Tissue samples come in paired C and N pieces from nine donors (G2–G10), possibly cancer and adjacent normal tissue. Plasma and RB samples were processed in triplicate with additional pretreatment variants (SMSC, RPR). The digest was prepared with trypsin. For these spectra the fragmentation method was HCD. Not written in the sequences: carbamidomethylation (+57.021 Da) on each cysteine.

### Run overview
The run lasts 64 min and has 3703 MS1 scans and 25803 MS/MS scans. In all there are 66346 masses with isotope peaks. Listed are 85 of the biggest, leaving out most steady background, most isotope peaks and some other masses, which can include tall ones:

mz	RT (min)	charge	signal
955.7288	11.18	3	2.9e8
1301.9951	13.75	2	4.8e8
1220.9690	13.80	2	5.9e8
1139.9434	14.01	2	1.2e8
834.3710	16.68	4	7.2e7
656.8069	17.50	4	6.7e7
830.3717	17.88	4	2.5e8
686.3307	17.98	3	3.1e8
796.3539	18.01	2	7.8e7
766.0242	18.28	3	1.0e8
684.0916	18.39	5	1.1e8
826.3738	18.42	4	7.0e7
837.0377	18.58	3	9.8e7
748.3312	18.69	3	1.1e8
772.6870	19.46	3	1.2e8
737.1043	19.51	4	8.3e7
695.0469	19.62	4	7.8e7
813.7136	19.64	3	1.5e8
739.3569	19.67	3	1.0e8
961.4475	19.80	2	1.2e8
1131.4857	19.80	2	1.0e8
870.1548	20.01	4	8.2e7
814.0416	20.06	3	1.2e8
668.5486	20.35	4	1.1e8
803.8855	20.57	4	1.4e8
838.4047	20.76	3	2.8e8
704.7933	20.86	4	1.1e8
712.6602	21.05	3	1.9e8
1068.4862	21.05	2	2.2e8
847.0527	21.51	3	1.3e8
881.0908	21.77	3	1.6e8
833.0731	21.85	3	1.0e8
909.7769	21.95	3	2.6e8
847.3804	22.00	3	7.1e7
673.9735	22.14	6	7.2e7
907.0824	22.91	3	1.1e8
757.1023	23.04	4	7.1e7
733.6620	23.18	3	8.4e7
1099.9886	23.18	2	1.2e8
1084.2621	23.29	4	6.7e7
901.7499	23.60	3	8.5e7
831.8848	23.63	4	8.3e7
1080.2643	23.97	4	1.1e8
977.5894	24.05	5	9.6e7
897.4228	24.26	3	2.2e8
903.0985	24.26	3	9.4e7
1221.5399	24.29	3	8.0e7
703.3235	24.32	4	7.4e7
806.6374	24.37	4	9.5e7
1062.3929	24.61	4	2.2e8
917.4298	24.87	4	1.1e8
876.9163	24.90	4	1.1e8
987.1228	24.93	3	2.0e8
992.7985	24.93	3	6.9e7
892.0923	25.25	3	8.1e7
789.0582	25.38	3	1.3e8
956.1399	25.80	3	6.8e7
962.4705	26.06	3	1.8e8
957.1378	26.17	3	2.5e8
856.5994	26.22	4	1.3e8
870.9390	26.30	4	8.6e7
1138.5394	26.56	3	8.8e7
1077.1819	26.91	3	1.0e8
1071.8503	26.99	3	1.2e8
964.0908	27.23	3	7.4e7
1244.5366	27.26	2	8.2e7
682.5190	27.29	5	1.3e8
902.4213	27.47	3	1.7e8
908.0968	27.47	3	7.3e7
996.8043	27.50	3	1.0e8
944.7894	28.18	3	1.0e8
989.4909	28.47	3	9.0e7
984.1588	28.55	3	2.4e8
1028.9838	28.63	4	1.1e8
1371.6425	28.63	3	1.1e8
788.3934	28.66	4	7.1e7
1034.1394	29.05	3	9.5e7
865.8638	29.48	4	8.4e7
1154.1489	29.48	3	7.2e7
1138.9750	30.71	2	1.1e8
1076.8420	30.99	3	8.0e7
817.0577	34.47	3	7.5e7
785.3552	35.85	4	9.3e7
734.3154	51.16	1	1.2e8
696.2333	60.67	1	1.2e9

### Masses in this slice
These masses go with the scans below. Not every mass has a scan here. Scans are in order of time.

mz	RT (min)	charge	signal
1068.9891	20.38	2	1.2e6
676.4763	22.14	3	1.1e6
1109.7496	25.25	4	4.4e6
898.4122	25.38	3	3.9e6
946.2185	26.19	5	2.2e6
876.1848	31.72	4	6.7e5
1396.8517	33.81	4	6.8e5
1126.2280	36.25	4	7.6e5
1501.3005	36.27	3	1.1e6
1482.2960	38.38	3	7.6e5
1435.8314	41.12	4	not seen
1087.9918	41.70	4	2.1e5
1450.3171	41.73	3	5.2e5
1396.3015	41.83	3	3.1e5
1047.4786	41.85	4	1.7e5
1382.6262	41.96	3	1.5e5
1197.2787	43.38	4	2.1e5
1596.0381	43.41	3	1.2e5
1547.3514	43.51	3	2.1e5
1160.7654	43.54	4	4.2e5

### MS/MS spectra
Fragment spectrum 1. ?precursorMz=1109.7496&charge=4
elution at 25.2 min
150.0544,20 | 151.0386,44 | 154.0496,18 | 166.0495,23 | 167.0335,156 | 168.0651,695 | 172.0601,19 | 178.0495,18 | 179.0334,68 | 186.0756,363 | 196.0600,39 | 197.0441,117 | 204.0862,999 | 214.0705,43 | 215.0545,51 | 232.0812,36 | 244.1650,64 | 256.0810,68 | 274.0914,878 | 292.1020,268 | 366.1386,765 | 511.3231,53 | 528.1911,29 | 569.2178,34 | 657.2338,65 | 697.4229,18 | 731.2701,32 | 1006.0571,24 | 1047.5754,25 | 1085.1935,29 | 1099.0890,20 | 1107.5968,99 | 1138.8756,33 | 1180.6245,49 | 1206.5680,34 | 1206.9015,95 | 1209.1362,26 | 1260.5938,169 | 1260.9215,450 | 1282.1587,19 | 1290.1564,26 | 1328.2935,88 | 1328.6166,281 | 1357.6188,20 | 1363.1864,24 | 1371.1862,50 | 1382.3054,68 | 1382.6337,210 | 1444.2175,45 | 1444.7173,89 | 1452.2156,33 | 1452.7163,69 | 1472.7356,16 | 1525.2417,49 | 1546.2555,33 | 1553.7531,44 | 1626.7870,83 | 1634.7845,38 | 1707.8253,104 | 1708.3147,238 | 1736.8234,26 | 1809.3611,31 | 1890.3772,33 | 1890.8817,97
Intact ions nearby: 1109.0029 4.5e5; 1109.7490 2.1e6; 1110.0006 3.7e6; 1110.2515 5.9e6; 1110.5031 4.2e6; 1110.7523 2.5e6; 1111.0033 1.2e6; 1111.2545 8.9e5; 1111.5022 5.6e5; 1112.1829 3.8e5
Potential peptides: none found

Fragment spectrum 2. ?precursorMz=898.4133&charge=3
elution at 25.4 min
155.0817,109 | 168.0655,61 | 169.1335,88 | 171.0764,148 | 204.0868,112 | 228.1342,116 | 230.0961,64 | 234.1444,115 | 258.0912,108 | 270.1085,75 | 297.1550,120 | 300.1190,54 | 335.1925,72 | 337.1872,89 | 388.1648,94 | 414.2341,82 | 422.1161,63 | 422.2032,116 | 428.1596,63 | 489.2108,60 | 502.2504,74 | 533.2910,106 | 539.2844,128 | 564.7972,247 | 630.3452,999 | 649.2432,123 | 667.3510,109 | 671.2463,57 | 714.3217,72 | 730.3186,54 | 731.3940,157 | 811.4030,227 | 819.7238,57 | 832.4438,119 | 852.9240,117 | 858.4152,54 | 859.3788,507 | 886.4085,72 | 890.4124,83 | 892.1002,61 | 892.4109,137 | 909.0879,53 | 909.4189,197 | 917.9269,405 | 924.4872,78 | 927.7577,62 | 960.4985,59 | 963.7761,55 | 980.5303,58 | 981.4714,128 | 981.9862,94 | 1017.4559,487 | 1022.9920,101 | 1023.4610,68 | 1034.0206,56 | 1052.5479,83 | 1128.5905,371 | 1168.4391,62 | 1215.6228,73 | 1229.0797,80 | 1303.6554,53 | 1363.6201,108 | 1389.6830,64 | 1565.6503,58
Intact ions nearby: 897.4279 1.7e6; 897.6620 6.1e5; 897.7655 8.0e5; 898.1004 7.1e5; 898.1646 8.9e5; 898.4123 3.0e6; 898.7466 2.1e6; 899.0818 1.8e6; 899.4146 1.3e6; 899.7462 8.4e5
Potential peptides:
1. VQCCTPLPCSTSSSPAQTTPPTTSK [99%]
Annotated peaks: 630.3452 y6, 859.3788 b7, 917.9269 y18++, 1128.5905 y11, 564.7972 y11++, 909.4189 y18-NH3++, 731.3940 y7, 892.4109 precursor-H2O+++, 649.2432 b5, 297.1550 int PAQ, 832.4438 y8, 228.1342 b2, 234.1444 y2, 258.0912 int PC, 533.2910 y5, 1022.9920 y20++, 388.1648 b3, 1215.6228 y12, 335.1925 y3, 1389.6830 y14, 230.0961 int PC-CO, 422.1161 int CCT, 960.4985 y9, 1565.6503 b14

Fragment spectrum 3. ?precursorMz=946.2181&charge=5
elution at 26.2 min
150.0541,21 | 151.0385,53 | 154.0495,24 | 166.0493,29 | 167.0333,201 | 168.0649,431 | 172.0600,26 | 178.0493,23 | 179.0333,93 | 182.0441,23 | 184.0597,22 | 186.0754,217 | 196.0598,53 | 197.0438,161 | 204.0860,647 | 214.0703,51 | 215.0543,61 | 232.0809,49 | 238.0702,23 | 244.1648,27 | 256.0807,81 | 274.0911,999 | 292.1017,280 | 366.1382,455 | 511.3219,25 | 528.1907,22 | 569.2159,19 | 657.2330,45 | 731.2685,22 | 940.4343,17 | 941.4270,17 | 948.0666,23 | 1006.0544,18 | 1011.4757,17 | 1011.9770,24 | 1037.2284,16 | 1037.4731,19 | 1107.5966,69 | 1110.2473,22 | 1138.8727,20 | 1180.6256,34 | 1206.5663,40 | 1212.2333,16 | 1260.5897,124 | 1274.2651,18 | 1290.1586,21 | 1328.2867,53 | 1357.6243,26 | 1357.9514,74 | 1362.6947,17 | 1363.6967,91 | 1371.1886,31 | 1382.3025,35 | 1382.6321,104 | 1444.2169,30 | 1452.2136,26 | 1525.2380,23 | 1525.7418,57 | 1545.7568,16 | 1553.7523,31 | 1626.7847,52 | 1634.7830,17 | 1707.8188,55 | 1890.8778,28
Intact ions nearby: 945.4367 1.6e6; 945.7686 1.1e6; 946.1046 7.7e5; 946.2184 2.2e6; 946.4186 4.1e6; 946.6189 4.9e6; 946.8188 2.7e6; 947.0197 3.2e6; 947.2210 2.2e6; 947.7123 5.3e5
Potential peptides: no reliable match

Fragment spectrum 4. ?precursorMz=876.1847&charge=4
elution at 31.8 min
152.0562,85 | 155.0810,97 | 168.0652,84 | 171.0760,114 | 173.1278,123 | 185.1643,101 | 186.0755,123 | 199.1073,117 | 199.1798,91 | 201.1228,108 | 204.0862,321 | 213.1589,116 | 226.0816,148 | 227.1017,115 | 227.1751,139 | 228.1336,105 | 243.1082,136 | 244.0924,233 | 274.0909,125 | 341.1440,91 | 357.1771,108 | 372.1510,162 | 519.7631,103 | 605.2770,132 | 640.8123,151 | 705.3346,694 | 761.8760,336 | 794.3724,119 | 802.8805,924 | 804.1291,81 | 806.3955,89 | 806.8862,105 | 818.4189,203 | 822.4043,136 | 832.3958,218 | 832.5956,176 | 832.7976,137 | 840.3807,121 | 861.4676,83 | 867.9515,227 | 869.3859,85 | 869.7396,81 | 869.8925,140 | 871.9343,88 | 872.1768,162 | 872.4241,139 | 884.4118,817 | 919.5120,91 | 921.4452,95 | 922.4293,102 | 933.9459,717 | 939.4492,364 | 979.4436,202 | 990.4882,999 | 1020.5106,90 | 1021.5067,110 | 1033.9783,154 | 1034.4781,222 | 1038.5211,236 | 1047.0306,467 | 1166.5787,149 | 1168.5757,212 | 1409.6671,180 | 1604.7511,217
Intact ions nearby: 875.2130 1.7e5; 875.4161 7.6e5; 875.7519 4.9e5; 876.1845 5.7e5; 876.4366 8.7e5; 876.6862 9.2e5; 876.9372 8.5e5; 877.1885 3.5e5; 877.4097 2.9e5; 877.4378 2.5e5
Potential peptides:
1. SLGPNQENVVQNEIIVYPENTEDNMKN[Deamidated]GVKK [30%]
2. SLGPNQENVVQNEIIVYPENTEDN[Deamidated]MKNGVKK [5%]
Positional isomers that this scan does not fully resolve.
Annotated peaks (best match): 990.4882 y17++, 802.8805 y14++, 884.4118 y15++, 933.9459 y16++, 1047.0306 y18++, 939.4492 b9, 1038.5211 b10, 244.0924 int EN, 1604.7511 y14, 1168.5757 y20++, 1409.6671 b13, 372.1510 int NQE, 1166.5787 b11, 226.0816 int EN-H2O, 227.1751 int II, 243.1082 int NQ, 173.1278 a2, 840.3807 b8, 794.3724 y14-NH3++, 199.1073 int PE-CO, 213.1589 int IV, 227.1017 int PE, 1021.5067 b10-H2O M+1, 357.1771 int NEI, 201.1228 b2, 228.1336 int VQ, 922.4293 b9-NH3, 185.1643 int IV-CO, 155.0810 int GP, 921.4452 b9-H2O, 341.1440 int PEN, 199.1798 int II-CO, 1020.5106 b10-H2O, 871.9343 precursor-NH3++++

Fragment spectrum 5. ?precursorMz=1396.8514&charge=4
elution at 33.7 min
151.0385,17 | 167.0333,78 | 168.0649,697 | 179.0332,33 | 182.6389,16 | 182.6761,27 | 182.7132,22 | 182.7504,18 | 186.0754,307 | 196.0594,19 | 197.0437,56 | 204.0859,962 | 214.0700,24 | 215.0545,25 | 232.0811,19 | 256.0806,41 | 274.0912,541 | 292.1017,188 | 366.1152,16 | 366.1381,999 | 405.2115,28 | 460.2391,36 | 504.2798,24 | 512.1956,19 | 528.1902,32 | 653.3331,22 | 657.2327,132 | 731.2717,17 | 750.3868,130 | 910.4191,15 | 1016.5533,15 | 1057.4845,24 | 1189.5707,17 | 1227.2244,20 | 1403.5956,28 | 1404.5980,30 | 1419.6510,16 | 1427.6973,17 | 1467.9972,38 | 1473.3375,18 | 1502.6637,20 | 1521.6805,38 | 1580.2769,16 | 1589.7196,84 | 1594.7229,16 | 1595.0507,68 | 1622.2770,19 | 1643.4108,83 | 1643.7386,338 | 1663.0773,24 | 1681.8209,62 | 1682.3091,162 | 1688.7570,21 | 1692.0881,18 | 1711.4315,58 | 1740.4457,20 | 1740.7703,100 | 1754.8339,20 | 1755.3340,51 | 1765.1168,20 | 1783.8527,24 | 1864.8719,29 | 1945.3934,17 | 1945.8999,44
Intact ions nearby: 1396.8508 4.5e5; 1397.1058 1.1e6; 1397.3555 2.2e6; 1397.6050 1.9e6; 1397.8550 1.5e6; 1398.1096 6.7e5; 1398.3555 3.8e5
Potential peptides:
1. YIQVVYLHNNN[Glycan:HexNAc5Hex6Fuc1NeuAc1]ISVVGSSDFCPPGHNTK [90%]
Annotated peaks: 366.1381 oxonium HexHexNAc, 204.0859 oxonium HexNAc, 168.0649 oxonium HexNAc-2H2O, 274.0912 oxonium NeuAc-H2O, 186.0754 oxonium HexNAc-H2O, 292.1017 oxonium NeuAc, 657.2327 oxonium HexHexNAcNeuAc, 750.3868 y7, 1755.3340 Y1+Fuc++ M+1, 1945.8999 Y4++ M+1, 528.1902 oxonium Hex2HexNAc, 1404.5980 y13 M+1, 1403.5956 y13, 405.2115 b3, 1057.4845 y9, 504.2798 b4, 653.3331 y6, 1688.7570 y16, 1754.8339 Y1+Fuc++, 1502.6637 y14, 512.1956 oxonium HexHexNAcFuc, 1945.3934 Y4++, 1580.2769 Y0++, 1016.5533 b8, 910.4191 y8

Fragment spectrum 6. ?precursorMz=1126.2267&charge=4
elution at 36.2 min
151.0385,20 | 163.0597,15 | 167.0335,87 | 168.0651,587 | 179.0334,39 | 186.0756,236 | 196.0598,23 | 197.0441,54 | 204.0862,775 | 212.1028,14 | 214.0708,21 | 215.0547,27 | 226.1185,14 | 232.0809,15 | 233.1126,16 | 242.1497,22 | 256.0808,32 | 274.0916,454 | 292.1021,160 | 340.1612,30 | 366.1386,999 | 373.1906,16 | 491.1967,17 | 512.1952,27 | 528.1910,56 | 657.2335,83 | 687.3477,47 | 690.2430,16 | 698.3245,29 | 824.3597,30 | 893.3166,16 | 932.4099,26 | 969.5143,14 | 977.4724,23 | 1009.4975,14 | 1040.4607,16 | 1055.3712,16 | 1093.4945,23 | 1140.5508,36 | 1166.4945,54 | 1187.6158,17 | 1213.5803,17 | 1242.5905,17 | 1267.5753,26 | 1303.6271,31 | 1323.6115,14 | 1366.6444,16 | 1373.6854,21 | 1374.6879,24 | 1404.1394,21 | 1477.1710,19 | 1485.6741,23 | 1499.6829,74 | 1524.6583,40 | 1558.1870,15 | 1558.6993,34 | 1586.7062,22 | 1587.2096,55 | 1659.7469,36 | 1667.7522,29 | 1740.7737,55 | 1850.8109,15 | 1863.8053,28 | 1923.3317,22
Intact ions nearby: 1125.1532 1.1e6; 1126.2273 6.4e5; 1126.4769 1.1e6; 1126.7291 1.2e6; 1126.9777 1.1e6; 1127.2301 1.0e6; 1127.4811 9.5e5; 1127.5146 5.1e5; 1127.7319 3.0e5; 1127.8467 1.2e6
Potential peptides:
1. IQMLSFAGEPLPQN[Glycan:HexNAc5Hex6Fuc1NeuAc1]SSMAR [90%]
Annotated peaks: 366.1386 oxonium HexHexNAc, 204.0862 oxonium HexNAc, 168.0651 oxonium HexNAc-2H2O, 274.0916 oxonium NeuAc-H2O, 186.0756 oxonium HexNAc-H2O, 292.1021 oxonium NeuAc, 657.2335 oxonium HexHexNAcNeuAc, 528.1910 oxonium Hex2HexNAc, 1140.5508 Y1++, 340.1612 int PQN, 512.1952 oxonium HexHexNAcFuc, 977.4724 b9, 242.1497 b2, 1404.1394 Y4++, 1213.5803 Y1+Fuc++, 1187.6158 b11, 373.1906 b3, 226.1185 int PQ

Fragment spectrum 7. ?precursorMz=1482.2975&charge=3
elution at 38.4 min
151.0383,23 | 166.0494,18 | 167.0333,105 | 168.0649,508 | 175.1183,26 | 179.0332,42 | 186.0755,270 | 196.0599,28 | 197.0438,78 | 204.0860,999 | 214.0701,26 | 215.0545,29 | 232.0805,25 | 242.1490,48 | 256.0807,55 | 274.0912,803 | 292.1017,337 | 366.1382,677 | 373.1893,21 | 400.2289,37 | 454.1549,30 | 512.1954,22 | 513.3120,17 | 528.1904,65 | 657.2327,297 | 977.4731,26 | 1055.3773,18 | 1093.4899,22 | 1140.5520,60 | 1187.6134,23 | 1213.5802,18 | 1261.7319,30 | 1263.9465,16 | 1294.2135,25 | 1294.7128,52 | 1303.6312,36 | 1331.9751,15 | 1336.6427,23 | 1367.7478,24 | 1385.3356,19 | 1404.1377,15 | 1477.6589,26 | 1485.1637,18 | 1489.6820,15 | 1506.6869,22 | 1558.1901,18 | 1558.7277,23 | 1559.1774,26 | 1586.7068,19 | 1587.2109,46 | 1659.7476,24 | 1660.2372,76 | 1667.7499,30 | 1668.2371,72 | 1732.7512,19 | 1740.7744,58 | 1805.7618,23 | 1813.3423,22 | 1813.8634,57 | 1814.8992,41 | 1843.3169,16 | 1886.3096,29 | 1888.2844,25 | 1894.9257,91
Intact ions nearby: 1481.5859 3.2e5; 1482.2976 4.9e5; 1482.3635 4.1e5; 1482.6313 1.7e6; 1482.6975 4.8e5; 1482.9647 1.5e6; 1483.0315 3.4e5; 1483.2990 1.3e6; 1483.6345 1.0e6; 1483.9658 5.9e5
Potential peptides:
1. IQMLSFAGEPLPQNSSMAR, glycosylated (about 2368 Da of glycan, composition uncertain) [90%]
Annotated peaks: 204.0860 oxonium HexNAc, 274.0912 oxonium NeuAc-H2O, 366.1382 oxonium HexHexNAc, 168.0649 oxonium HexNAc-2H2O, 292.1017 oxonium NeuAc, 657.2327 oxonium HexHexNAcNeuAc, 186.0755 oxonium HexNAc-H2O, 528.1904 oxonium Hex2HexNAc, 1140.5520 Y1++, 1813.8634 b17-H2O, 242.1490 b2, 977.4731 b9, 175.1183 y1, 1187.6134 b11, 512.1954 oxonium HexHexNAcFuc, 373.1893 b3, 1213.5802 Y1+Fuc++, 1485.1637 Y5++, 1404.1377 Y4++

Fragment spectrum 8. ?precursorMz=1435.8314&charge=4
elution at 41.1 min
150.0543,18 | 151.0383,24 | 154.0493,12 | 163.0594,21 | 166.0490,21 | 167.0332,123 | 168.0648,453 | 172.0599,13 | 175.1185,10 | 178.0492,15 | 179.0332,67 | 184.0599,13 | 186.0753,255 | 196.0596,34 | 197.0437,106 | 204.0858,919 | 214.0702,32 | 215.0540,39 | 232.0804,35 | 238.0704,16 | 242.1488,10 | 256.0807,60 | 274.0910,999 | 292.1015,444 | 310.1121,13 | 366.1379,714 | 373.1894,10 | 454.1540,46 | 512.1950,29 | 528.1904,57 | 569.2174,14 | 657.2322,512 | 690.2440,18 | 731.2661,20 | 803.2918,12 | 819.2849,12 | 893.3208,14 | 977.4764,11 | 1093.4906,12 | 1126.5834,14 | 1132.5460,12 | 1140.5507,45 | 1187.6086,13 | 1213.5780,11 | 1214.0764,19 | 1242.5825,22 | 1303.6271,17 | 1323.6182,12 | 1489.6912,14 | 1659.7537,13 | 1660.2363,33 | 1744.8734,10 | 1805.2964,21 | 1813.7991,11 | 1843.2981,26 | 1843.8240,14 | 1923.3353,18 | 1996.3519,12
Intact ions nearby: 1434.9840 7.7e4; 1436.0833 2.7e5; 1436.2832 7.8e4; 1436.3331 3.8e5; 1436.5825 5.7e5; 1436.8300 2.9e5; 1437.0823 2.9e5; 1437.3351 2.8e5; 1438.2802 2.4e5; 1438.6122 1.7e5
Potential peptides:
1. IQMLSFAGEPLPQN[Glycan:HexNAc6Hex7Fuc1NeuAc4]SSMAR [90%]
Annotated peaks: 274.0910 oxonium NeuAc-H2O, 204.0858 oxonium HexNAc, 366.1379 oxonium HexHexNAc, 657.2322 oxonium HexHexNAcNeuAc, 168.0648 oxonium HexNAc-2H2O, 292.1015 oxonium NeuAc, 186.0753 oxonium HexNAc-H2O, 528.1904 oxonium Hex2HexNAc, 1140.5507 Y1++, 512.1950 oxonium HexHexNAcFuc, 1214.0764 Y1+Fuc++ M+1, 1187.6086 b11, 1213.5780 Y1+Fuc++, 977.4764 b9, 373.1894 b3, 242.1488 b2, 175.1185 y1

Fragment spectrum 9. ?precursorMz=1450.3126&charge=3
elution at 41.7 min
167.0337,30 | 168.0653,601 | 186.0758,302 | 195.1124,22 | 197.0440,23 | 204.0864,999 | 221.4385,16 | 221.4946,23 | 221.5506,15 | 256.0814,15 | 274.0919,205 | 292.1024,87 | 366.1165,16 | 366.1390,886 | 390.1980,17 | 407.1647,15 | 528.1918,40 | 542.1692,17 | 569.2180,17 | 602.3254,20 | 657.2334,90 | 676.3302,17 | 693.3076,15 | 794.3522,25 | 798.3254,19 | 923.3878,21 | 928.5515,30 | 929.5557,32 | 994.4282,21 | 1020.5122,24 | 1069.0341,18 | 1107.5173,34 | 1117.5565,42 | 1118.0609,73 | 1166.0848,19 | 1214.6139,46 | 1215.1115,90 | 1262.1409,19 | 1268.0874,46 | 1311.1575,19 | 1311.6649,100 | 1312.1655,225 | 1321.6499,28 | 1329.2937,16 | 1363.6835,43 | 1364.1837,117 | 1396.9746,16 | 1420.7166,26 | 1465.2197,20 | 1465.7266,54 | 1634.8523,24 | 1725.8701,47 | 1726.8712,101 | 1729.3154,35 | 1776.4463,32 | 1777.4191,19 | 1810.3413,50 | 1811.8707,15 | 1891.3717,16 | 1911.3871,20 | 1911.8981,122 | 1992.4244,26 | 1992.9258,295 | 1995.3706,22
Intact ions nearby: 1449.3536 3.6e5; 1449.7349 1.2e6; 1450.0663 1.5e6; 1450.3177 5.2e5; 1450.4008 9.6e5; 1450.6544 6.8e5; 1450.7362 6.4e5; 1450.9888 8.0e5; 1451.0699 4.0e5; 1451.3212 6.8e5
Potential peptides:
1. ADDKFVNVTIVTILAETTSDNEK, glycosylated (about 1826 Da of glycan, composition uncertain) [90%]
Annotated peaks: 204.0864 oxonium HexNAc, 366.1390 oxonium HexHexNAc, 168.0653 oxonium HexNAc-2H2O, 186.0758 oxonium HexNAc-H2O, 1364.1837 Y1++ M+1, 1465.7266 Y2++ M+1, 1363.6835 Y1++, 528.1918 oxonium Hex2HexNAc, 1107.5173 y10, 1321.6499 y12, 1420.7166 y13, 794.3522 y7, 1634.8523 y15, 994.4282 y9, 923.3878 y8, 1465.2197 Y2++, 1262.1409 Y0++, 390.1980 y3, 676.3302 b6, 693.3076 y6

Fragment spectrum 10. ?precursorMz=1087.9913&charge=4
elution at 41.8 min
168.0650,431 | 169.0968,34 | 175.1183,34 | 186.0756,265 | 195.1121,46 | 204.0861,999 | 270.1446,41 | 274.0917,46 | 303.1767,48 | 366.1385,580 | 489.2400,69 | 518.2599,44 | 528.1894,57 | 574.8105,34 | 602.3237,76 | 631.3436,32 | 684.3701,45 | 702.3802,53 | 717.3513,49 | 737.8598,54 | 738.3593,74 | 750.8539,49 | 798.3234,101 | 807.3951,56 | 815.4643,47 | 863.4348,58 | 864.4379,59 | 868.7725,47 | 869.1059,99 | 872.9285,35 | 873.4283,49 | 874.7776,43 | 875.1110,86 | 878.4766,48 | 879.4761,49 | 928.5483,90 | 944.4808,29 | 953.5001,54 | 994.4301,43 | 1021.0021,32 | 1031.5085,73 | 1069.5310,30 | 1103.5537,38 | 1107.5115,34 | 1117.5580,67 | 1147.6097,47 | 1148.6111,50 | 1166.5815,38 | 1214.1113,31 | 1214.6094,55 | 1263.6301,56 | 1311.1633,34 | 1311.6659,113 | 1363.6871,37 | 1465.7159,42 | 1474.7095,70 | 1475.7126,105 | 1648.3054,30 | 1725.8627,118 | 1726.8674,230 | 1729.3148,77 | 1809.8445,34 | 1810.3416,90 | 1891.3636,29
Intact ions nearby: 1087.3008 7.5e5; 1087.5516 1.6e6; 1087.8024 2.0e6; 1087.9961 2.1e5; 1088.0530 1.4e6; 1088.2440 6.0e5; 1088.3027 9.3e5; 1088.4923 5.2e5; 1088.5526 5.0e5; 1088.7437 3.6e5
Potential peptides: no confident match

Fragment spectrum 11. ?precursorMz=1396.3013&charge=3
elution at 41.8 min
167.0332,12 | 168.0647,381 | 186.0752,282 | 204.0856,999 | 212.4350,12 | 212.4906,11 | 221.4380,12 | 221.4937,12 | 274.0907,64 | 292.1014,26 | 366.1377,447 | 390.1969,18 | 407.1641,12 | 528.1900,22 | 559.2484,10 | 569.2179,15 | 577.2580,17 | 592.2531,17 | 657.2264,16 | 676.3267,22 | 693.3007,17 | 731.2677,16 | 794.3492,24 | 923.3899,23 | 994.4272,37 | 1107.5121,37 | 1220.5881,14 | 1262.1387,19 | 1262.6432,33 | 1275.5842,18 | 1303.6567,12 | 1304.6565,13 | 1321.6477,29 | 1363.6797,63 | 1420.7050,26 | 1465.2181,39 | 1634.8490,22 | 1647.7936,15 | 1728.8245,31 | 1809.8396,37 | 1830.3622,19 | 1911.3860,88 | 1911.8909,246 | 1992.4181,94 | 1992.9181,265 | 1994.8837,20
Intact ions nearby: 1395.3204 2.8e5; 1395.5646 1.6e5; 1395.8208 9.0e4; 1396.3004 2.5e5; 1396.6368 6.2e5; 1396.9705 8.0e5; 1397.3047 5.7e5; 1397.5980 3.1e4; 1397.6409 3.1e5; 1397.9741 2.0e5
Potential peptides:
1. ADDKFVNVTIVTILAETTSDNEK, glycosylated (about 1664 Da of glycan, composition uncertain) [90%]
Annotated peaks: 204.0856 oxonium HexNAc, 366.1377 oxonium HexHexNAc, 168.0647 oxonium HexNAc-2H2O, 186.0752 oxonium HexNAc-H2O, 1363.6797 Y1++, 1465.2181 Y2++, 994.4272 y9, 1107.5121 y10, 1262.6432 Y0++ M+1, 1321.6477 y12, 1420.7050 y13, 794.3492 y7, 923.3899 y8, 1634.8490 y15, 676.3267 b6, 528.1900 oxonium Hex2HexNAc, 1262.1387 Y0++, 390.1969 y3, 592.2531 y5, 693.3007 y6, 577.2580 b5, 1220.5881 y11, 559.2484 b5-H2O

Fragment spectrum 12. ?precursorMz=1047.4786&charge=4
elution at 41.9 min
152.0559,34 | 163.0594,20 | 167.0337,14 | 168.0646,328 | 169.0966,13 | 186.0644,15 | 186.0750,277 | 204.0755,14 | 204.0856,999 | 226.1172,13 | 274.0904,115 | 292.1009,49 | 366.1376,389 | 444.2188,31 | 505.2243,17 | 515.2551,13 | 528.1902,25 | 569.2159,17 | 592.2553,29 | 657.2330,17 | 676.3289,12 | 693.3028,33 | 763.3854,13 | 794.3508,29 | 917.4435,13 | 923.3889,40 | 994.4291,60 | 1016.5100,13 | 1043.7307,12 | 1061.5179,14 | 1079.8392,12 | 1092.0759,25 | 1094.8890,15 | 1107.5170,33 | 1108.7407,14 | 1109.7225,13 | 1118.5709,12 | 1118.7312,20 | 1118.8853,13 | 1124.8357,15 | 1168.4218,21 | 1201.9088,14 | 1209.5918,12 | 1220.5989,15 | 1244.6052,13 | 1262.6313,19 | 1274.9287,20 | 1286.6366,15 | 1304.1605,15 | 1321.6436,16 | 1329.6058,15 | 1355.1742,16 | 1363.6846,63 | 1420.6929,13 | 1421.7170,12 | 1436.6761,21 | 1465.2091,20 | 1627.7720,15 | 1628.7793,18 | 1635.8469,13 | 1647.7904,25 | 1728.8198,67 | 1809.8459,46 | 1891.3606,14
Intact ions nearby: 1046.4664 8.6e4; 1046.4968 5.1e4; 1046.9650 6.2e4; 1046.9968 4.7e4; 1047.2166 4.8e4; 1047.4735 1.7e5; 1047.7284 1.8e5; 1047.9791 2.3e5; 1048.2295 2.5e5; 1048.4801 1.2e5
Potential peptides:
1. ADDKFVNVTIVTILAETTSDNEK with an N-glycan of about 1664 Da, composition not settled [90%]
Annotated peaks: 204.0856 oxonium HexNAc, 366.1376 oxonium HexHexNAc, 168.0646 oxonium HexNAc-2H2O, 186.0750 oxonium HexNAc-H2O, 1363.6846 Y1++, 994.4291 y9, 923.3889 y8, 693.3028 y6, 1107.5170 y10, 794.3508 y7, 592.2553 y5, 528.1902 oxonium Hex2HexNAc, 1465.2091 Y2++, 505.2243 y4, 1321.6436 y12, 1220.5989 y11, 676.3289 b6

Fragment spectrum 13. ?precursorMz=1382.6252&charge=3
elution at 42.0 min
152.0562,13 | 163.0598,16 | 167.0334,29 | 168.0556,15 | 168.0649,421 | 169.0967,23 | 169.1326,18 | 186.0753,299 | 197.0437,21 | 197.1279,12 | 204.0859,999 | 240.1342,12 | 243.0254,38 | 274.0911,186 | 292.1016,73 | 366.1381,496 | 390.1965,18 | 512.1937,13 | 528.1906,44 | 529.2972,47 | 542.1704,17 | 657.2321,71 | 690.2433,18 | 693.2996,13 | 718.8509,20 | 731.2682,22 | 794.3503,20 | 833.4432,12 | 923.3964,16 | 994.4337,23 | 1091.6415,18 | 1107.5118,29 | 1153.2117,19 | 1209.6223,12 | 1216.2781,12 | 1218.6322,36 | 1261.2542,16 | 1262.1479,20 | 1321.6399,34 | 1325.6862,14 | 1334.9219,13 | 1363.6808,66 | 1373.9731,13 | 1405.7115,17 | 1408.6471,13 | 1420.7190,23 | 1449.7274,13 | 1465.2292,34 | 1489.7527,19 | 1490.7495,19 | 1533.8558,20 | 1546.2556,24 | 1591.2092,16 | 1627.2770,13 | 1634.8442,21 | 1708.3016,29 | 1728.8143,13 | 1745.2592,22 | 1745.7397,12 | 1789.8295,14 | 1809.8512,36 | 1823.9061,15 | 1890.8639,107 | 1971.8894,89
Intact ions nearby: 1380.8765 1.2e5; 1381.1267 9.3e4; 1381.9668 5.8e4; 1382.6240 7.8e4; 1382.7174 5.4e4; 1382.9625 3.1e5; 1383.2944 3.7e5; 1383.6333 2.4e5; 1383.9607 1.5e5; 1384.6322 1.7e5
Potential peptides:
1. ADDKFVNVTIVTILAETTSDNEK carrying about 1623 Da of N-glycan of unsettled composition [90%]
Annotated peaks: 204.0859 oxonium HexNAc, 366.1381 oxonium HexHexNAc, 168.0649 oxonium HexNAc-2H2O, 186.0753 oxonium HexNAc-H2O, 1363.6808 Y1++, 528.1906 oxonium Hex2HexNAc, 1321.6399 y12, 1465.2292 Y2++, 1708.3016 Y5++, 1107.5118 y10, 1546.2556 Y3++, 1420.7190 y13, 994.4337 y9, 1634.8442 y15, 1262.1479 Y0++, 794.3503 y7, 390.1965 y3, 923.3964 y8, 693.2996 y6, 1627.2770 Y4++

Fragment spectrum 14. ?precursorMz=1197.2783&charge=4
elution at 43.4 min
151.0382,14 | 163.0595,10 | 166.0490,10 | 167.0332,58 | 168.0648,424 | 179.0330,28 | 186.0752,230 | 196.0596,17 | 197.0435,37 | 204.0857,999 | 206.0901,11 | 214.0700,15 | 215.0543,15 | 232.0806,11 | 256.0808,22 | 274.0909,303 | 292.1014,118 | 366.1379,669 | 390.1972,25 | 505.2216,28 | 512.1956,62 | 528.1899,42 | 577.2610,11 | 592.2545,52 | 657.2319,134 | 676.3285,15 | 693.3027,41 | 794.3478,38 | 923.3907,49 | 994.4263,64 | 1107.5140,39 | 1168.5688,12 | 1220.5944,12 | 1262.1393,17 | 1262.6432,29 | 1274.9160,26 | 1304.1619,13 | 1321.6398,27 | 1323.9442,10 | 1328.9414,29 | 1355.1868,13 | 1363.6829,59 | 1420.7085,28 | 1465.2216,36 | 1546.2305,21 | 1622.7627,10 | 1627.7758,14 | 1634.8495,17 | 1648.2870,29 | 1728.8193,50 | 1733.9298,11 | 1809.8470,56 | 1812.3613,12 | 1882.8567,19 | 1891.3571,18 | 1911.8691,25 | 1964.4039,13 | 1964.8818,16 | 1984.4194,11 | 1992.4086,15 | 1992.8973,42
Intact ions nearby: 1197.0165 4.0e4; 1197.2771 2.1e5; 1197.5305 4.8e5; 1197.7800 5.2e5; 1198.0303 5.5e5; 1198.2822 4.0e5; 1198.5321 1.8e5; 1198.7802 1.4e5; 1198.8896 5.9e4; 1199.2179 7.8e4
Potential peptides:
1. ADDKFVN[Glycan:HexNAc5Hex5Fuc1NeuAc1]VTIVTILAETTSDNEK [90%]
Annotated peaks: 204.0857 oxonium HexNAc, 366.1379 oxonium HexHexNAc, 168.0648 oxonium HexNAc-2H2O, 274.0909 oxonium NeuAc-H2O, 186.0752 oxonium HexNAc-H2O, 657.2319 oxonium HexHexNAcNeuAc, 292.1014 oxonium NeuAc, 994.4263 y9, 512.1956 oxonium HexHexNAcFuc, 1363.6829 Y1++, 592.2545 y5, 923.3907 y8, 528.1899 oxonium Hex2HexNAc, 693.3027 y6, 1107.5140 y10, 794.3478 y7, 1465.2216 Y2++, 1262.6432 Y0++ M+1, 505.2216 y4, 1420.7085 y13, 1321.6398 y12, 390.1972 y3, 1546.2305 Y3++, 1634.8495 y15, 1262.1393 Y0++, 676.3285 b6, 1220.5944 y11, 577.2610 b5

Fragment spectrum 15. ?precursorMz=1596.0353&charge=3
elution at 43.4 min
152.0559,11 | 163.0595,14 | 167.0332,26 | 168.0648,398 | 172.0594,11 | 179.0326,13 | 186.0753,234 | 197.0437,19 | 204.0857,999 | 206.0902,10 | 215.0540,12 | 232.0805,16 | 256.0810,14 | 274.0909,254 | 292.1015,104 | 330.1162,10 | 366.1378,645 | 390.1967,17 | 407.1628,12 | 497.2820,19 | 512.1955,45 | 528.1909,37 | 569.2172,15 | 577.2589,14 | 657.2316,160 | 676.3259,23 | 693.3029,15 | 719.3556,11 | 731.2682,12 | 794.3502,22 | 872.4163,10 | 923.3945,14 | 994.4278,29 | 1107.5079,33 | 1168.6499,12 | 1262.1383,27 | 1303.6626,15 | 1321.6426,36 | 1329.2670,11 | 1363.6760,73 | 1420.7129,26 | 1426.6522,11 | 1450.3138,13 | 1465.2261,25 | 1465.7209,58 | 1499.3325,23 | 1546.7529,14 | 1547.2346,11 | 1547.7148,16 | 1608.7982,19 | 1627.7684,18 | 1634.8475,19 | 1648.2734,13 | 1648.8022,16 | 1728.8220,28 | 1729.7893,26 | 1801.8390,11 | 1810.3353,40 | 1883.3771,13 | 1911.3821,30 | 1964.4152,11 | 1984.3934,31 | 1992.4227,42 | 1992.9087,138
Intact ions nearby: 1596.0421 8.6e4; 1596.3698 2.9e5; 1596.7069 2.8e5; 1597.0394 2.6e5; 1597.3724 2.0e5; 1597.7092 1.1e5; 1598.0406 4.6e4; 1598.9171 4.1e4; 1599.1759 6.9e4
Potential peptides:
1. ADDKFVN[Glycan:HexNAc5Hex5Fuc1NeuAc1]VTIVTILAETTSDNEK [90%]
Annotated peaks: 204.0857 oxonium HexNAc, 366.1378 oxonium HexHexNAc, 168.0648 oxonium HexNAc-2H2O, 274.0909 oxonium NeuAc-H2O, 186.0753 oxonium HexNAc-H2O, 657.2316 oxonium HexHexNAcNeuAc, 292.1015 oxonium NeuAc, 1363.6760 Y1++, 1465.7209 Y2++ M+1, 512.1955 oxonium HexHexNAcFuc, 528.1909 oxonium Hex2HexNAc, 1321.6426 y12, 1107.5079 y10, 994.4278 y9, 1262.1383 Y0++, 1420.7129 y13, 1465.2261 Y2++, 676.3259 b6, 794.3502 y7, 1634.8475 y15, 390.1967 y3, 693.3029 y6, 923.3945 y8, 577.2589 b5, 872.4163 b8-NH3

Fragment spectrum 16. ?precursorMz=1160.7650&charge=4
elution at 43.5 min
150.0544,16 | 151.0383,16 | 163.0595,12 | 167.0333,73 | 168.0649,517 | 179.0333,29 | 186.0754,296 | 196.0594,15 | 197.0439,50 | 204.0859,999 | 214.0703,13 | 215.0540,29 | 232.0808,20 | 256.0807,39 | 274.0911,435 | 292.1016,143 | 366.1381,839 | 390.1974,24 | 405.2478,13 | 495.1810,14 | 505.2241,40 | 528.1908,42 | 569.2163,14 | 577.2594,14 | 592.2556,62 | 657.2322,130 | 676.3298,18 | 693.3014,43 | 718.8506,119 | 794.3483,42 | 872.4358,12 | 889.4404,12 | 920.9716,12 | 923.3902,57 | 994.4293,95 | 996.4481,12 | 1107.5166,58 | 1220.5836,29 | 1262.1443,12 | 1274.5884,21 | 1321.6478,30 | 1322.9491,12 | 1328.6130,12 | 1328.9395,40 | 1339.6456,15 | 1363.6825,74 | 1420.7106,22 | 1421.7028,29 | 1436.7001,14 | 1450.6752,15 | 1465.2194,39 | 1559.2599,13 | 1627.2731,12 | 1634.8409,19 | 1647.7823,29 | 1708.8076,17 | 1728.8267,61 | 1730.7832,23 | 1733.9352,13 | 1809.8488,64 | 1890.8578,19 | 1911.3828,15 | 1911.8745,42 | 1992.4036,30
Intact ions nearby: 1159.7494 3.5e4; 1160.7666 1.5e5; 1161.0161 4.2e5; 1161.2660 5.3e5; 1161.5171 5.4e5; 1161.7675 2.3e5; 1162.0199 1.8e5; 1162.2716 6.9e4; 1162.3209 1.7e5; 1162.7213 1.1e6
Potential peptides:
1. ADDKFVNVTIVTILAETTSDNEK carrying about 2117 Da of N-glycan of unsettled composition [90%]
Annotated peaks: 204.0859 oxonium HexNAc, 366.1381 oxonium HexHexNAc, 168.0649 oxonium HexNAc-2H2O, 274.0911 oxonium NeuAc-H2O, 186.0754 oxonium HexNAc-H2O, 292.1016 oxonium NeuAc, 657.2322 oxonium HexHexNAcNeuAc, 994.4293 y9, 1363.6825 Y1++, 592.2556 y5, 1107.5166 y10, 923.3902 y8, 693.3014 y6, 794.3483 y7, 528.1908 oxonium Hex2HexNAc, 505.2241 y4, 1465.2194 Y2++, 1321.6478 y12, 1421.7028 y13 M+1, 1220.5836 y11, 390.1974 y3, 1420.7106 y13, 1634.8409 y15, 676.3298 b6, 577.2594 b5, 1262.1443 Y0++, 889.4404 b8, 1627.2731 Y4++

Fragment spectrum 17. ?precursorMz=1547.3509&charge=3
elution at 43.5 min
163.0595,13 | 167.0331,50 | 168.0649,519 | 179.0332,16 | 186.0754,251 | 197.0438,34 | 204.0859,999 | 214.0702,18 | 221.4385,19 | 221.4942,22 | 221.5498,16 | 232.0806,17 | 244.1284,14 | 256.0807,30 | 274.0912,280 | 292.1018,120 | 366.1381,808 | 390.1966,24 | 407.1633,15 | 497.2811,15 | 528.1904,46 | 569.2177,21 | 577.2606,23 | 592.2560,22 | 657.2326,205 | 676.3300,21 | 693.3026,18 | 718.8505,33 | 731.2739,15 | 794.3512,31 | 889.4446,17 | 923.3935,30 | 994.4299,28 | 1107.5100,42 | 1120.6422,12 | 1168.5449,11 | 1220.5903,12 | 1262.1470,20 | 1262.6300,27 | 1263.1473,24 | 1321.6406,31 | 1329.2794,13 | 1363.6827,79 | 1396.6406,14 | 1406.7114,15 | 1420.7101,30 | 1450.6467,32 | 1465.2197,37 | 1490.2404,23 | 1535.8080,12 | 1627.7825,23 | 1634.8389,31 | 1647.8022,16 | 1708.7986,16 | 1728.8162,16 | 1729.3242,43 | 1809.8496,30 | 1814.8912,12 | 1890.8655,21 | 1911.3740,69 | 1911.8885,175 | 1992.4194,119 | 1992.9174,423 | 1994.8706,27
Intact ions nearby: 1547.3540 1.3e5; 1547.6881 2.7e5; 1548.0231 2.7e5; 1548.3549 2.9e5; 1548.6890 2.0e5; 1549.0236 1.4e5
Potential peptides:
1. ADDKFVN[Glycan:HexNAc5Hex5NeuAc1]VTIVTILAETTSDNEK [90%]
Annotated peaks: 204.0859 oxonium HexNAc, 366.1381 oxonium HexHexNAc, 168.0649 oxonium HexNAc-2H2O, 274.0912 oxonium NeuAc-H2O, 186.0754 oxonium HexNAc-H2O, 657.2326 oxonium HexHexNAcNeuAc, 292.1018 oxonium NeuAc, 1363.6827 Y1++, 528.1904 oxonium Hex2HexNAc, 1107.5100 y10, 1465.2197 Y2++, 794.3512 y7, 1634.8389 y15, 1321.6406 y12, 1420.7101 y13, 923.3935 y8, 994.4299 y9, 390.1966 y3, 577.2606 b5, 592.2560 y5, 676.3300 b6, 1262.1470 Y0++, 693.3026 y6, 889.4446 b8, 244.1284 int DK, 1220.5903 y11

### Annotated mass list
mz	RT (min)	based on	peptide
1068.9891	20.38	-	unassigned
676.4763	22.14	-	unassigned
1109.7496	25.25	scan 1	unassigned
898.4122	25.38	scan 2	VQCCTPLPCSTSSSPAQTTPPTTSK
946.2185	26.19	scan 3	unassigned
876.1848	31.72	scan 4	SLGPNQENVVQNEIIVYPENTEDNMKN[Deamidated]GVKK (only a guess)
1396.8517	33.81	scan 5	YIQVVYLHNNN[Glycan:HexNAc5Hex6Fuc1NeuAc1]ISVVGSSDFCPPGHNTK
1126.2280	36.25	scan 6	IQMLSFAGEPLPQN[Glycan:HexNAc5Hex6Fuc1NeuAc1]SSMAR
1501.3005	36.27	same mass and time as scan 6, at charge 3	IQMLSFAGEPLPQN[Glycan:HexNAc5Hex6Fuc1NeuAc1]SSMAR
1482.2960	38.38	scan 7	IQMLSFAGEPLPQNSSMAR carrying about 2368 Da of N-glycan of unsettled composition
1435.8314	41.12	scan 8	IQMLSFAGEPLPQN[Glycan:HexNAc6Hex7Fuc1NeuAc4]SSMAR
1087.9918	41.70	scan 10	unassigned
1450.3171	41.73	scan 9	ADDKFVNVTIVTILAETTSDNEK with an N-glycan of about 1826 Da, composition not settled
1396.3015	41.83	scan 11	ADDKFVNVTIVTILAETTSDNEK, glycosylated (about 1664 Da of glycan, composition uncertain)
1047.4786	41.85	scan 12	ADDKFVNVTIVTILAETTSDNEK plus an N-glycan near 1664 Da; its composition is open
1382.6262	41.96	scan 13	ADDKFVNVTIVTILAETTSDNEK carrying about 1623 Da of N-glycan of unsettled composition
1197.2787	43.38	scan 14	ADDKFVN[Glycan:HexNAc5Hex5Fuc1NeuAc1]VTIVTILAETTSDNEK
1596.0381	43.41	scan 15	ADDKFVN[Glycan:HexNAc5Hex5Fuc1NeuAc1]VTIVTILAETTSDNEK
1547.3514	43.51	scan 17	ADDKFVN[Glycan:HexNAc5Hex5NeuAc1]VTIVTILAETTSDNEK
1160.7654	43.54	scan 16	ADDKFVNVTIVTILAETTSDNEK with an N-glycan of about 2117 Da, composition not settled